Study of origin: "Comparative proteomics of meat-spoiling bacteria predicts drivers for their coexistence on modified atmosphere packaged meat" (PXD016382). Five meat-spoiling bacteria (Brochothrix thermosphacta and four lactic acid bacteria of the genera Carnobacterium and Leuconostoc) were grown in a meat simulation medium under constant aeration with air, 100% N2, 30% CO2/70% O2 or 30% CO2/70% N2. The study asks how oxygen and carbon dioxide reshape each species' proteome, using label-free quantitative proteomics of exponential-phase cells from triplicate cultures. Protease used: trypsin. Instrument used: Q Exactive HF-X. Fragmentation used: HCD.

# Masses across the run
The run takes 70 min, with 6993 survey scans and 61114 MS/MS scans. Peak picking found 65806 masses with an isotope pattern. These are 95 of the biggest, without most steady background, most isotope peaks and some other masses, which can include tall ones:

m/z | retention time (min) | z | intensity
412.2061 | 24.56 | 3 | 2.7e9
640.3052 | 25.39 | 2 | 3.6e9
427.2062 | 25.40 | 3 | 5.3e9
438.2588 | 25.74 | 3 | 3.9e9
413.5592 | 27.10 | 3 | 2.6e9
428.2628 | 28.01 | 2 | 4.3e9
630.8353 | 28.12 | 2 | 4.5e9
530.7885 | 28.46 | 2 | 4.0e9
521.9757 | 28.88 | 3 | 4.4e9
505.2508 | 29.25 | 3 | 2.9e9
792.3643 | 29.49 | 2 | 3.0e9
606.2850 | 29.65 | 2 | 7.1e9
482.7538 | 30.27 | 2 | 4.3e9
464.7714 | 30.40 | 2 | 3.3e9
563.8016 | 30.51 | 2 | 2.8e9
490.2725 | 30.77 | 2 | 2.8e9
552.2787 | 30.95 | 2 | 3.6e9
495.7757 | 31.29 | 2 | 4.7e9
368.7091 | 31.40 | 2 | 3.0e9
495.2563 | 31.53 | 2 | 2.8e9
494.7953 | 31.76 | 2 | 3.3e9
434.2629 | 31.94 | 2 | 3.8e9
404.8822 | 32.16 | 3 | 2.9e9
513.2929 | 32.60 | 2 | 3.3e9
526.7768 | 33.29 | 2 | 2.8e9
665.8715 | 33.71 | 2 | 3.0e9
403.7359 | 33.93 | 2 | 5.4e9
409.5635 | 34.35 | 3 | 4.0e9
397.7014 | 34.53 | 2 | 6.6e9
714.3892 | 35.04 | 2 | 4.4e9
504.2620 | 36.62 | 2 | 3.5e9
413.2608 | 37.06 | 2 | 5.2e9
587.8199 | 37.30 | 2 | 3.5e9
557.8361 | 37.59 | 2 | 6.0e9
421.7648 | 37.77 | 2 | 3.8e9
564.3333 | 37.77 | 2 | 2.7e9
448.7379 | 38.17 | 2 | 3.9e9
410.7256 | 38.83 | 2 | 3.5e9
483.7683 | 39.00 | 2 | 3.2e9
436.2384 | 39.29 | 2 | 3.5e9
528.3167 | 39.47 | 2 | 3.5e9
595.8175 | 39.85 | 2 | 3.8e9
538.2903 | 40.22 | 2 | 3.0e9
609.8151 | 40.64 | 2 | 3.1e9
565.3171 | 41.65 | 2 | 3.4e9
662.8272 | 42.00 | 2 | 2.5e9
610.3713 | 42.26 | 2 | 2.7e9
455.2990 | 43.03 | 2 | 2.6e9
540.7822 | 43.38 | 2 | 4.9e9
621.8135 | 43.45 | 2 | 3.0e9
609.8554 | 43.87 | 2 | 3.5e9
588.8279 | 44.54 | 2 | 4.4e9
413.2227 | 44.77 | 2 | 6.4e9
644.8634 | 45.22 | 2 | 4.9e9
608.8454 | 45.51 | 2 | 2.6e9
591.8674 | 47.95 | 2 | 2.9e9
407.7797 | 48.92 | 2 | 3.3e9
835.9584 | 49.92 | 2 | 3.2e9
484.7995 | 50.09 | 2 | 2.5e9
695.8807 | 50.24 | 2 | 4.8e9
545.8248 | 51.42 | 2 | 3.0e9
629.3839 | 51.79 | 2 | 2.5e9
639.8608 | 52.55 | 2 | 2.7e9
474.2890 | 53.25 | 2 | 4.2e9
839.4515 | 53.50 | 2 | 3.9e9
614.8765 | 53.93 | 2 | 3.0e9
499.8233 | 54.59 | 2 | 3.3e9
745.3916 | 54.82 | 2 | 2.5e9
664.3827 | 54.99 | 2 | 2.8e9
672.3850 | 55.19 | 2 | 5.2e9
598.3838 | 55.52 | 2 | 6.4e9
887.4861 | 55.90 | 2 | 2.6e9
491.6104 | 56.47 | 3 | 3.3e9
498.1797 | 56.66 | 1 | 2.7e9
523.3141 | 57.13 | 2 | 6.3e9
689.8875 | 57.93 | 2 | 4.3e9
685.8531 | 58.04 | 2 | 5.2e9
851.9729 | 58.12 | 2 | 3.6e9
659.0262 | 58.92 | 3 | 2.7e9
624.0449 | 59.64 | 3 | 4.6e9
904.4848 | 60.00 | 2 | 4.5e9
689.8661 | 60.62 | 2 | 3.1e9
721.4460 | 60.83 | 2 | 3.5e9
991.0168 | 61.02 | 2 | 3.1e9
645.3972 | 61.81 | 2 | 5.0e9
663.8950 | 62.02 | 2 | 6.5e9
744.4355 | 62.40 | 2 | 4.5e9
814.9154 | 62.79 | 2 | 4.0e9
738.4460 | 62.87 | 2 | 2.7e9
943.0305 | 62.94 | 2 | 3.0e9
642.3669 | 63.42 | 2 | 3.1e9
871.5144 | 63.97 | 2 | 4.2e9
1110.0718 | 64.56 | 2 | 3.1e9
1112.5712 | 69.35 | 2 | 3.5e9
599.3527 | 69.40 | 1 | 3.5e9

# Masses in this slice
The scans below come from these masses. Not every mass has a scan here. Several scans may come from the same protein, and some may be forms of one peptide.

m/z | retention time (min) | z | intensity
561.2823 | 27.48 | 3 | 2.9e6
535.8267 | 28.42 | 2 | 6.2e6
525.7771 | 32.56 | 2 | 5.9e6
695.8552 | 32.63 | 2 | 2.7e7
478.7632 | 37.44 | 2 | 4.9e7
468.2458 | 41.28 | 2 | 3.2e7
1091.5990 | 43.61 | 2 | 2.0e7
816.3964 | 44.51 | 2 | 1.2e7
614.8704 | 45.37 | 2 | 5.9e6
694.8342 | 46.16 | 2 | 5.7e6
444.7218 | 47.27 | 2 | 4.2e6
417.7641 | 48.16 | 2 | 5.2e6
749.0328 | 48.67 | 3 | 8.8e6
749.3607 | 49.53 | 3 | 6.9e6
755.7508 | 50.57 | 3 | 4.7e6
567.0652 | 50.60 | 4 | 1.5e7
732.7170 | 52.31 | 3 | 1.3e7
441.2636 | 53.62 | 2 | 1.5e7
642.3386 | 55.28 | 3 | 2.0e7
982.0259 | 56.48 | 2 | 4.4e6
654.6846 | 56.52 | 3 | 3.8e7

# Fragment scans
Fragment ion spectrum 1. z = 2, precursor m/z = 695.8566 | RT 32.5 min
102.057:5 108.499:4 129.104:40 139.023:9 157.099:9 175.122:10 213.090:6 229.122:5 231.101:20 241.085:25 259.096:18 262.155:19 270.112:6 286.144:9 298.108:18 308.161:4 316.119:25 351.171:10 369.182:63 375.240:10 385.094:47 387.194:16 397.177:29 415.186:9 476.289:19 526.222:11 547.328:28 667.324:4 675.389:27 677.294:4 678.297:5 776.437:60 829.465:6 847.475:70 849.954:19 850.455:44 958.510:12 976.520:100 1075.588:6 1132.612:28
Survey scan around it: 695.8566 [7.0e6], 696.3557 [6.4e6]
Shortlist:
  EEGVEATQATISR | 99%
Peak identities: 175.122 [y1]; 262.155 [y2]; 375.240 [y3]; 476.289 [y4]; 547.328 [y5]; 675.389 [y6]; 776.437 [y7]; 847.475 [y8]; 976.520 [y9]; 1075.588 [y10]; 1132.612 [y11]; 259.096 [b2]; 316.119 [b3]; 415.186 [b4]; 829.465 [y8-18]; 958.510 [y9-18]; 241.085 [b2-18]; 298.108 [b3-18]; 397.177 [b4-18]; 526.222 [b5-18]; 102.057 [a1]; 231.101 [a2]; 387.194 [a4]; 129.104 [internal-GV-28]; 157.099 [internal-GV]; 229.122 [internal-VE]; 286.144 [internal-EGV]

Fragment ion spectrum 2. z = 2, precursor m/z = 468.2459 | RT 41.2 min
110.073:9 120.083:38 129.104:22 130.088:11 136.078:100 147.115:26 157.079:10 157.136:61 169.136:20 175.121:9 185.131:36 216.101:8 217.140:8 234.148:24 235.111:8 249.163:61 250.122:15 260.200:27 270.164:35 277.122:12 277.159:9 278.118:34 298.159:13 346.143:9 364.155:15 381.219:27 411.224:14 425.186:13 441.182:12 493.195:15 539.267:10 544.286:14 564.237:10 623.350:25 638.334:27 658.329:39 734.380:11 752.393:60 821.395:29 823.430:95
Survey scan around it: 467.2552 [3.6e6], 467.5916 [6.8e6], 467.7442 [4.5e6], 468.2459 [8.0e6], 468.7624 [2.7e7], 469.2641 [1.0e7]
Shortlist:
  LYNYFSK at M+1 | 99%
Peak identities: 147.115 [y1]; 234.148 [y2]; 381.219 [y3]; 544.286 [y4]; 658.329 [y5]; 821.395 [y6]; 277.159 [b2]; 129.104 [y1-18]; 130.088 [y1-17]; 249.163 [a2]; 425.186 [internal-NYF]; 441.182 [internal-YNY]; 120.083 [imm F]; 136.078 [imm Y]

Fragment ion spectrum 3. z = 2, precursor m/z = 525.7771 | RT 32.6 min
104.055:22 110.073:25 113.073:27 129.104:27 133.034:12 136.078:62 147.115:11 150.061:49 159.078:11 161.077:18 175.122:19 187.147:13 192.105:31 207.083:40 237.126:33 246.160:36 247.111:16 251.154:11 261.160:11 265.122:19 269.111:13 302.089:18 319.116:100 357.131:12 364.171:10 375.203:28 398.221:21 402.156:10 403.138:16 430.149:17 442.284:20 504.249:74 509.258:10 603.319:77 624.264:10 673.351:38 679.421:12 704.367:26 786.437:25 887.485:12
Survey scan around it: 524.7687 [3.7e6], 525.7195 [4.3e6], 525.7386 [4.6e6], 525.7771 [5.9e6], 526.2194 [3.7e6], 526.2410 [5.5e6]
Shortlist:
  YTIFQHNK | 90%
Peak identities: 147.115 [y1]; 261.160 [y2]; 398.221 [y3]; 673.351 [y5]; 786.437 [y6]; 887.485 [y7]; 265.122 [b2]; 129.104 [y1-18]; 509.258 [y4-17]; 247.111 [b2-18]; 237.126 [a2]; 110.073 [imm H]; 136.078 [imm Y]

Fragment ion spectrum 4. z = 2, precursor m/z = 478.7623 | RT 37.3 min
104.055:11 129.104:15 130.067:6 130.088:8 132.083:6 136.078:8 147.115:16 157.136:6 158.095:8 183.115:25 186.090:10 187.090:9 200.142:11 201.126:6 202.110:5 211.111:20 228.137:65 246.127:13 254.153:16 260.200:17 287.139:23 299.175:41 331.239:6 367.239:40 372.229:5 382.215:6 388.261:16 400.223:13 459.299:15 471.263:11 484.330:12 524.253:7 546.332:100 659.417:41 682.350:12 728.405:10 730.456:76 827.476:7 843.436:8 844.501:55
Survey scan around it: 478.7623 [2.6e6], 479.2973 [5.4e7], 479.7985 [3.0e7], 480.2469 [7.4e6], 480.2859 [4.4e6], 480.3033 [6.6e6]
Shortlist:
  LDDEPVLR | 90%
Peak identities: 484.330 [y4]; 728.405 [y6]; 843.436 [y7]; 158.095 [y1-17]; 211.111 [b2-18]; 201.126 [a2]

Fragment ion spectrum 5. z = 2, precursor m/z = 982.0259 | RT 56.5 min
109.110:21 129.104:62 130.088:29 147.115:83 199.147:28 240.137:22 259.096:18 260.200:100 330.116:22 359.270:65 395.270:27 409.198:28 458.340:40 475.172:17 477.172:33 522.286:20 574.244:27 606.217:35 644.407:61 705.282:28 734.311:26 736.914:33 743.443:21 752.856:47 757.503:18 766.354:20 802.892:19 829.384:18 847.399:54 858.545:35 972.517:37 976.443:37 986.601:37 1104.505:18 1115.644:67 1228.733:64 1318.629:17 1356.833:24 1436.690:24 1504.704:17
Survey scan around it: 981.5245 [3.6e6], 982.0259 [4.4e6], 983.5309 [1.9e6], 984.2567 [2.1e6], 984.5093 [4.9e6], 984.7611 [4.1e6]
Shortlist:
  MSEEEKLEQTIGEVVIK at M+1 | 99%
Peak identities: 147.115 [y1]; 260.200 [y2]; 359.270 [y3]; 458.340 [y4]; 644.407 [y6]; 858.545 [y8]; 986.601 [y9]; 1115.644 [y10]; 1228.733 [y11]; 1356.833 [y12]; 743.443 [y13^2+]; 477.172 [b4]; 606.217 [b5]; 734.311 [b6]; 847.399 [b7]; 976.443 [b8]; 1104.505 [b9]; 1318.629 [b11]; 1504.704 [b13]; 752.856 [b13^2+]; 129.104 [y1-18]; 130.088 [y1-17]; 330.116 [b3-18]; 829.384 [b7-18]; 972.517 [precursor-18^2+]; 199.147 [internal-VV]; 259.096 [internal-EE]; 475.172 [internal-SEEE]

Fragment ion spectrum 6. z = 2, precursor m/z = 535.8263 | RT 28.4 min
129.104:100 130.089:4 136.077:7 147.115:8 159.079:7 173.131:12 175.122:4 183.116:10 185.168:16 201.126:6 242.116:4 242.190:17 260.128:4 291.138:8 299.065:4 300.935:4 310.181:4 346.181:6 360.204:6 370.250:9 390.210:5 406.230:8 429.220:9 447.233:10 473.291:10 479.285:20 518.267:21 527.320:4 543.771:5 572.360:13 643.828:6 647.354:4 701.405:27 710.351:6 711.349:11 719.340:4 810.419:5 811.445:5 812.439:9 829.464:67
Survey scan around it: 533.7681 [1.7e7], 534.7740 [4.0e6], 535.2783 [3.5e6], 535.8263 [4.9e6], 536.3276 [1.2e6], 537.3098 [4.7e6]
Shortlist:
  LKQEVLNAR | 99%
Peak identities: 175.122 [y1]; 360.204 [y3]; 473.291 [y4]; 572.360 [y5]; 701.405 [y6]; 829.464 [y7]; 479.285 [y8^2+]; 242.190 [b2]; 370.250 [b3]; 812.439 [y7-17]; 406.230 [y7-18^2+]

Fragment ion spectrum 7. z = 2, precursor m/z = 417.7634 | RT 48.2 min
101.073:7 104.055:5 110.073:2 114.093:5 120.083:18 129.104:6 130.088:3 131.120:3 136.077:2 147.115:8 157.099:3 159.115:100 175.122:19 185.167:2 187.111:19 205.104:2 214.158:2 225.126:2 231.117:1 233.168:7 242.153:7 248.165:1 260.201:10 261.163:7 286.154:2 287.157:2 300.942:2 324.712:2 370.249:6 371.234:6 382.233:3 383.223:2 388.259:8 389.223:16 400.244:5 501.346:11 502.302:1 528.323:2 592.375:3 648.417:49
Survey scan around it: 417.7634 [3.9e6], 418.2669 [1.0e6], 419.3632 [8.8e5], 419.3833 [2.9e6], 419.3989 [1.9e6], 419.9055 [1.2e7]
Shortlist:
  SVFLQLK | 99%
Peak identities: 147.115 [y1]; 260.201 [y2]; 388.259 [y3]; 501.346 [y4]; 648.417 [y5]; 324.712 [y5^2+]; 187.111 [b2]; 129.104 [y1-18]; 130.088 [y1-17]; 370.249 [y3-18]; 371.234 [y3-17]; 159.115 [a2]; 214.158 [internal-LQ-28]; 233.168 [internal-FL-28]; 242.153 [internal-LQ]; 261.163 [internal-FL]; 389.223 [internal-FLQ]; 101.073 [imm Q]; 120.083 [imm F]

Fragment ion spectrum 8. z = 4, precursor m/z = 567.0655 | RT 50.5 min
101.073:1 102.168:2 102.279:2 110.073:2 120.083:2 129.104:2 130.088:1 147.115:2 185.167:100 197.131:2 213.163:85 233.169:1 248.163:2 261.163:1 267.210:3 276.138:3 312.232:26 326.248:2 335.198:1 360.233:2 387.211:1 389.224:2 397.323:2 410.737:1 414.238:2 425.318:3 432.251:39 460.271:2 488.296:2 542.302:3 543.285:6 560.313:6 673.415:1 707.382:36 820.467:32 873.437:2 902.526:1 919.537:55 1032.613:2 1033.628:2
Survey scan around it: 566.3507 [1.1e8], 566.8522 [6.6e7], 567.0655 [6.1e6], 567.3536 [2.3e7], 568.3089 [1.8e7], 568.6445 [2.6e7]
Shortlist:
  QIINNHAISTQEELLHYLK at M+1 | 60%
Peak identities: 147.115 [y1]; 560.313 [y4]; 673.415 [y5]; 130.088 [y1-17]; 543.285 [y4-17]; 387.211 [b7-18^2+]; 101.073 [a1]; 110.073 [imm H]

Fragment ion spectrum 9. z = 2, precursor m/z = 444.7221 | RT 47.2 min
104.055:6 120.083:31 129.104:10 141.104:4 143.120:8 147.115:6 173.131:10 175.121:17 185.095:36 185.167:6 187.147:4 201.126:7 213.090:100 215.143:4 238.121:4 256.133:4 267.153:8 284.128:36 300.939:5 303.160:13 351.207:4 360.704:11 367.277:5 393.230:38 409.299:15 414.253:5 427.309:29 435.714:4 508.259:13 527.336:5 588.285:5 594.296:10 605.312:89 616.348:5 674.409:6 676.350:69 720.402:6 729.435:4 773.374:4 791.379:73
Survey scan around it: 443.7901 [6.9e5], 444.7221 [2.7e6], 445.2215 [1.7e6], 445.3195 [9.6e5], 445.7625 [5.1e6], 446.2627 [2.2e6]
Shortlist:
  PDAPDFAR | 99%
Peak identities: 175.121 [y1]; 393.230 [y3]; 508.259 [y4]; 605.312 [y5]; 303.160 [y5^2+]; 676.350 [y6]; 791.379 [y7]; 213.090 [b2]; 284.128 [b3]; 588.285 [y5-17]; 773.374 [y7-18]; 185.095 [a2]; 256.133 [a3]; 435.714 [precursor-18^2+]; 120.083 [imm F]

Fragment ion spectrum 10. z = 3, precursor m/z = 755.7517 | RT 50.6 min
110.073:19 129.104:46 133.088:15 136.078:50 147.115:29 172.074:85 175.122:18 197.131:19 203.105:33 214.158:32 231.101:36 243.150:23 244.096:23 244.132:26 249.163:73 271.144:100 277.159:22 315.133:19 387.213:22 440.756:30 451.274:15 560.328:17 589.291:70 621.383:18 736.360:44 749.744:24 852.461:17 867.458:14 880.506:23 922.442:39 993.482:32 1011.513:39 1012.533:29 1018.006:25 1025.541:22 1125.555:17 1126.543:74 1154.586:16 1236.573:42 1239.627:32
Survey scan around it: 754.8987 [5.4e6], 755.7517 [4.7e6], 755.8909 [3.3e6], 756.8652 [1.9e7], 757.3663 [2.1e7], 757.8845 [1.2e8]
Shortlist:
  QIINNHAISTQEELLHYLK at M+1 | 35%
Peak identities: 147.115 [y1]; 560.328 [y4]; 451.274 [b4-18]; 387.213 [b7-18^2+]; 214.158 [a2]; 749.744 [precursor-17^3+]; 110.073 [imm H]; 136.078 [imm Y]

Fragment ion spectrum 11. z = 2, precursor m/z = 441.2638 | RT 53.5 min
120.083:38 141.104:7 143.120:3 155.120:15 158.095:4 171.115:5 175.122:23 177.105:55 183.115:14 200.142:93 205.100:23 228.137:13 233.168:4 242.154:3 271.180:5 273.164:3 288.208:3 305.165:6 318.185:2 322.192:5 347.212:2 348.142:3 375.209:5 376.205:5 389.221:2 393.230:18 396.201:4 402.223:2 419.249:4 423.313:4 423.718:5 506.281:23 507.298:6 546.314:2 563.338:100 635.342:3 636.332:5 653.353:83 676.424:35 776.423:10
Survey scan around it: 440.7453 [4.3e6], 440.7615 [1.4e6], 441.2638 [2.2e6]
Shortlist:
  GFIGIAFR at M+1 | 99%
Peak identities: 175.122 [y1]; 322.192 [y2]; 393.230 [y3]; 563.338 [y5]; 676.424 [y6]; 205.100 [b2]; 318.185 [b3]; 375.209 [b4]; 158.095 [y1-17]; 305.165 [y2-17]; 376.205 [y3-17]; 546.314 [y5-17]; 177.105 [a2]; 347.212 [a4]; 143.120 [internal-IG-28]; 171.115 [internal-IG]; 242.154 [internal-GIA]; 389.221 [internal-GIAF]; 120.083 [imm F]

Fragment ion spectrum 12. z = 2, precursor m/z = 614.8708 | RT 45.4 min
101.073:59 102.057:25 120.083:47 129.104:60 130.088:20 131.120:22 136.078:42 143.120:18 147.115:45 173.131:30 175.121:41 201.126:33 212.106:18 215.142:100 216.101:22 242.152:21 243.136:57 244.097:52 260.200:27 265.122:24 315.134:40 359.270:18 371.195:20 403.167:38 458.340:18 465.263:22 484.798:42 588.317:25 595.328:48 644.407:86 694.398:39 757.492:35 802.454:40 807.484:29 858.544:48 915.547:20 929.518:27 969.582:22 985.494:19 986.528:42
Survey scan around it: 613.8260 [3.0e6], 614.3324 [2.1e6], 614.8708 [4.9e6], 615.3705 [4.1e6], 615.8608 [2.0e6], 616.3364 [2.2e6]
Shortlist:
  LEQTIGEVVIK | 99%
Peak identities: 147.115 [y1]; 260.200 [y2]; 359.270 [y3]; 458.340 [y4]; 644.407 [y6]; 757.492 [y7]; 858.544 [y8]; 243.136 [b2]; 371.195 [b3]; 129.104 [y1-18]; 130.088 [y1-17]; 969.582 [y9-17]; 484.798 [y9-18^2+]; 215.142 [a2]; 101.073 [imm Q]; 102.057 [imm E]

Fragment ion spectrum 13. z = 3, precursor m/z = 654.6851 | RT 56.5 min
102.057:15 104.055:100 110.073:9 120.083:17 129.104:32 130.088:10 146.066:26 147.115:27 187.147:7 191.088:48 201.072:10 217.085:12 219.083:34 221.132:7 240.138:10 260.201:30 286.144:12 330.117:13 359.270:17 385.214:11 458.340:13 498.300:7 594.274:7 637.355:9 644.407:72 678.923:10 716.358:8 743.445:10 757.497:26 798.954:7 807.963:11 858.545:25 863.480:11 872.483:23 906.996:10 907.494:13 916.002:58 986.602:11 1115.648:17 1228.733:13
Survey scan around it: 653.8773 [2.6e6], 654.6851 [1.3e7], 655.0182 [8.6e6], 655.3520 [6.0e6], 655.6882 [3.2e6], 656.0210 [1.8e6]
Compared with scan 12, the neutral mass is about 733.31 Da heavier. The peaks in common include scan 12's y1, y2, y3, y4, y6, y7 and y8.
Shortlist:
  MSEEEKLEQTIGEVVIK | 99%
Peak identities: 147.115 [y1]; 260.201 [y2]; 359.270 [y3]; 458.340 [y4]; 644.407 [y6]; 757.497 [y7]; 858.545 [y8]; 986.602 [y9]; 1115.648 [y10]; 1228.733 [y11]; 678.923 [y12^2+]; 743.445 [y13^2+]; 807.963 [y14^2+]; 872.483 [y15^2+]; 916.002 [y16^2+]; 219.083 [b2]; 129.104 [y1-18]; 130.088 [y1-17]; 798.954 [y14-18^2+]; 863.480 [y15-18^2+]; 906.996 [y16-18^2+]; 907.494 [y16-17^2+]; 201.072 [b2-18]; 330.117 [b3-18]; 594.274 [b10-18^2+]; 191.088 [a2]; 217.085 [internal-SE]; 286.144 [internal-GEV]; 385.214 [internal-GEVV]; 102.057 [imm E]; 104.055 [imm M]

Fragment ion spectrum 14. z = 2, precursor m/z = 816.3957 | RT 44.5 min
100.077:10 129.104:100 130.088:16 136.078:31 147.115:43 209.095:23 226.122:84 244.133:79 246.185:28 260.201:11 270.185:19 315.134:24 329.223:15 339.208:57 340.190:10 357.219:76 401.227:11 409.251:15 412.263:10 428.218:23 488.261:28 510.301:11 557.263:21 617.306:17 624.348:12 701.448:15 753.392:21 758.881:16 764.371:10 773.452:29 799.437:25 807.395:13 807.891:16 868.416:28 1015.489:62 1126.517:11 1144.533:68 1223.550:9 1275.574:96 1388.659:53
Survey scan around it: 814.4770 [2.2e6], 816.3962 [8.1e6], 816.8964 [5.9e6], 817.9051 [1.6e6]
Shortlist:
  DKLMEFDENTYVK | 99%
Peak identities: 147.115 [y1]; 246.185 [y2]; 409.251 [y3]; 510.301 [y4]; 624.348 [y5]; 753.392 [y6]; 868.416 [y7]; 1015.489 [y8]; 1144.533 [y9]; 1275.574 [y10]; 1388.659 [y11]; 758.881 [y12^2+]; 244.133 [b2]; 357.219 [b3]; 488.261 [b4]; 617.306 [b5]; 764.371 [b6]; 1223.550 [b10]; 129.104 [y1-18]; 130.088 [y1-17]; 1126.517 [y9-18]; 226.122 [b2-18]; 339.208 [b3-18]; 340.190 [b3-17]; 329.223 [a3]; 807.395 [precursor-18^2+]; 136.078 [imm Y]; 807.891 [precursor-18^2+ iso1]

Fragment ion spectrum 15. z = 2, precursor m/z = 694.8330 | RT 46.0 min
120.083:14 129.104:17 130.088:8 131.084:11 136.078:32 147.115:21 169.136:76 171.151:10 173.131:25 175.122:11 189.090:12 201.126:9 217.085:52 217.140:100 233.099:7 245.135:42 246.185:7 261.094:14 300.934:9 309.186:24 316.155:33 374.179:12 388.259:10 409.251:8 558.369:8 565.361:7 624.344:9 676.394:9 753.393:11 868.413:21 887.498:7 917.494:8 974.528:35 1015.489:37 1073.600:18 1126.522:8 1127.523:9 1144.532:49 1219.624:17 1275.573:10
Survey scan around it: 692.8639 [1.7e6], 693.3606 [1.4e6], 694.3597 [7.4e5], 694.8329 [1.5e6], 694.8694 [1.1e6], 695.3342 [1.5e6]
Against scan 14, this peptide measures about 243.13 Da lighter. The peaks in common include scan 14's y2, y3, y5, y6, y7, y8, y9 and y10. Moved by the same mass: that scan's b4 to 245.135 (b2 here), b5 to 374.179 (b3 here).
Shortlist:
  LMEFDENTYVK | 99%
Peak identities: 147.115 [y1]; 246.185 [y2]; 409.251 [y3]; 624.344 [y5]; 753.393 [y6]; 868.413 [y7]; 1015.489 [y8]; 1144.532 [y9]; 1275.573 [y10]; 245.135 [b2]; 374.179 [b3]; 129.104 [y1-18]; 130.088 [y1-17]; 1126.522 [y9-18]; 217.140 [a2]; 233.099 [internal-ME-28]; 261.094 [internal-ME]; 120.083 [imm F]; 136.078 [imm Y]; 1127.523 [y9-18 iso1]

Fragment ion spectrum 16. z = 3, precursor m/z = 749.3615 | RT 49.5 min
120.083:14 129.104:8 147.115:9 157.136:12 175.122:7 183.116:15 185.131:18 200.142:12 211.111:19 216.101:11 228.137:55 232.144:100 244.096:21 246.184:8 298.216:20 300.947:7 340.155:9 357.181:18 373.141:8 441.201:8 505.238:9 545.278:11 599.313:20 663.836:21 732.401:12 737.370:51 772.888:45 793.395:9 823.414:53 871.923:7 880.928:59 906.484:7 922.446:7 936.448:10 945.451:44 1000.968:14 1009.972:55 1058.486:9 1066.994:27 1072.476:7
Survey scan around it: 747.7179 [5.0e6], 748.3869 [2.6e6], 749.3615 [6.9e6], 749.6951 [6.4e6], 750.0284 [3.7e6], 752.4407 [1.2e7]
Shortlist:
  INEEDTAFESFYVRPTN(deam)GR | 98%
Peak identities: 175.122 [y1]; 232.144 [y2]; 545.278 [y5]; 599.313 [y10^2+]; 663.836 [y11^2+]; 737.370 [y12^2+]; 772.888 [y13^2+]; 823.414 [y14^2+]; 880.928 [y15^2+]; 945.451 [y16^2+]; 1009.972 [y17^2+]; 1066.994 [y18^2+]; 228.137 [b2]; 357.181 [b3]; 216.101 [y4-17^2+]; 871.923 [y15-18^2+]; 936.448 [y16-18^2+]; 1000.968 [y17-18^2+]; 1058.486 [y18-17^2+]; 211.111 [b2-17]; 340.155 [b3-17]; 200.142 [a2]; 244.096 [internal-NE]; 373.141 [internal-NEE]; 120.083 [imm F]

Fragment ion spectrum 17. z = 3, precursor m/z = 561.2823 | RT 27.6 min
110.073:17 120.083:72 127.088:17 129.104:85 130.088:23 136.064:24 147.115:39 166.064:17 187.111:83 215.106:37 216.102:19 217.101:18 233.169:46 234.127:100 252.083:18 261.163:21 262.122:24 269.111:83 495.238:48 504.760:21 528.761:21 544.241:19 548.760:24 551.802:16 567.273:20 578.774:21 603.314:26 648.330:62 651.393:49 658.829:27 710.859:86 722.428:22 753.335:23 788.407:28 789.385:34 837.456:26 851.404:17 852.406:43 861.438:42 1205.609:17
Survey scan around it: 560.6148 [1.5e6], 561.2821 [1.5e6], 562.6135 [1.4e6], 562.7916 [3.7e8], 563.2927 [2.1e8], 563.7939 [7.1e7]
Shortlist:
  NFSQSVENKPSESTK | 80%
Peak identities: 147.115 [y1]; 648.330 [y6]; 1205.609 [y11]; 603.314 [y11^2+]; 710.859 [y13^2+]; 262.122 [b2]; 129.104 [y1-18]; 130.088 [y1-17]; 658.829 [y12-17^2+]; 234.127 [a2]; 120.083 [imm F]

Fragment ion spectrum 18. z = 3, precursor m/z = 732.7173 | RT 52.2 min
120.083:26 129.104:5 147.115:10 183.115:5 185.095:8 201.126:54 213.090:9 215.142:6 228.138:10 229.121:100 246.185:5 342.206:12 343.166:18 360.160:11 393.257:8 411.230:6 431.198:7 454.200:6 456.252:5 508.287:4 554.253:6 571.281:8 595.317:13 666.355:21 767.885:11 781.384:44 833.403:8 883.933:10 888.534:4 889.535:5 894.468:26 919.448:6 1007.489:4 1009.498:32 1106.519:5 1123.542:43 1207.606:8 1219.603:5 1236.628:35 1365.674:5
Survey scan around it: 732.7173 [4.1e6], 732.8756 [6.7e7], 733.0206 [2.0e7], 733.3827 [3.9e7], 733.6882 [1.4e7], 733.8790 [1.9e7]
Shortlist:
  GEFYLNGEKEPVLVVENMK at M+1 | 20%
  MAFEGLSERLQNTIQRM(ox)R | 15%
Another sequence also explains some of the peaks.
Peak identities, taking the likeliest candidate: 147.115 [y1]; 120.083 [imm F]

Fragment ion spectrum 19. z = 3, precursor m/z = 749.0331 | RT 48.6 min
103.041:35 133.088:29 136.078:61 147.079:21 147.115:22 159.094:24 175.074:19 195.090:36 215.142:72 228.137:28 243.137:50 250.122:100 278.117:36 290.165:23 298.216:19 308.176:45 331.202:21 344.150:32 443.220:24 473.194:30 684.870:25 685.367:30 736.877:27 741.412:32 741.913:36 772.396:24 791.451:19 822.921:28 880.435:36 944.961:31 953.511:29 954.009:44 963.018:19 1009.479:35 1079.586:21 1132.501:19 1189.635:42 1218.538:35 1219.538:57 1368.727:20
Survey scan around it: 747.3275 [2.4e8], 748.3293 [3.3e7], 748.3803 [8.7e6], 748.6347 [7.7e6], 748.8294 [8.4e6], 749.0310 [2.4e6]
Against scan 16, the neutral mass is about 0.99 Da lighter. The peaks in common include that scan's b2. Moved by the same mass, divided by the ion's charge: that scan's y12^2+ to 736.877, y13^2+ to 772.396, y14^2+ to 822.921, y15^2+ to 880.435, y16^2+ to 944.961.
Shortlist:
  INEEDTAFESFYVRPTNGR | 90%
Peak identities: 736.877 [y12^2+]; 772.396 [y13^2+]; 822.921 [y14^2+]; 880.435 [y15^2+]; 944.961 [y16^2+]; 1009.479 [y17^2+]; 228.137 [b2]; 136.078 [imm Y]

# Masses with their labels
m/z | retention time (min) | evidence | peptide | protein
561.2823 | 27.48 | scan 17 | NFSQSVENKPSESTK (uncertain) | Uncharacterized protein (A0A7Z8G4M2), if the peptide is right
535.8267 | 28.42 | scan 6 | LKQEVLNAR | Uncharacterized protein (A0A7Z8G4M2)
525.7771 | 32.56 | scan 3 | YTIFQHNK | argR
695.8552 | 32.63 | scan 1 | EEGVEATQATISR | argR
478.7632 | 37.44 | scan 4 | LDDEPVLR | 3-keto-disaccharide hydrolase domain-containing protein (A0AAW8R6H9)
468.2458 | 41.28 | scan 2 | LYNYFSK at M+1 | argR
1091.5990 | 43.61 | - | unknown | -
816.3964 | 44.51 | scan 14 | DKLMEFDENTYVK | 3-keto-disaccharide hydrolase domain-containing protein (A0AAW8R6H9)
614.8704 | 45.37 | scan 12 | LEQTIGEVVIK | argR
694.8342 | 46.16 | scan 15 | LMEFDENTYVK | 3-keto-disaccharide hydrolase domain-containing protein (A0AAW8R6H9)
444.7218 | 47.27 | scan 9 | PDAPDFAR | 3-keto-disaccharide hydrolase domain-containing protein (A0AAW8R6H9)
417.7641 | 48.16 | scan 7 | SVFLQLK | Uncharacterized protein (A0A7Z8G4M2)
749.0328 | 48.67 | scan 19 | INEEDTAFESFYVRPTNGR | 3-keto-disaccharide hydrolase domain-containing protein (A0AAW8R6H9)
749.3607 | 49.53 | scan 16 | INEEDTAFESFYVRPTN(deam)GR | 3-keto-disaccharide hydrolase domain-containing protein (A0AAW8R6H9)
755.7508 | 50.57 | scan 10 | QIINNHAISTQEELLHYLK at M+1 (only a guess) | argR, if the peptide is right
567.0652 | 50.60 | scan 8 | QIINNHAISTQEELLHYLK at M+1 (uncertain) | argR, if the peptide is right
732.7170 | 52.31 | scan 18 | GEFYLNGEKEPVLVVENMK at M+1 (only a guess) | 3-keto-disaccharide hydrolase domain-containing protein (A0AAW8R6H9), if the peptide is right
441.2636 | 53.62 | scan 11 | GFIGIAFR at M+1 | 3-keto-disaccharide hydrolase domain-containing protein (A0AAW8R6H9)
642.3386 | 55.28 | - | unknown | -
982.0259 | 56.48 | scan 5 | MSEEEKLEQTIGEVVIK at M+1 | argR
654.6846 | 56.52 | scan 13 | MSEEEKLEQTIGEVVIK | argR

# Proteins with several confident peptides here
- Scans 1, 2, 3, 5, 12 and 13: 5 peptides of Arginine repressor (argR, A0A2R7ZZ43). These scans cover residues 31-43, 62-86 and 141-147 of its 151 residues. Scans 8 and 10 may belong here too.
- Scans 4, 9, 11, 14, 15, 16 and 19: 6 peptides of 3-keto-disaccharide hydrolase domain-containing protein (MX635_00625, A0AAW8R6H9). These scans cover residues 19-26, 31-43 and 64-98 of its 201 residues. Scan 18 may belong here too.
- Scans 6 and 7: 2 peptides of Uncharacterized protein (CKN69_04950, A0A7Z8G4M2). These scans cover residues 84-90 and 154-162 of its 175 residues. Scan 17 may belong here too.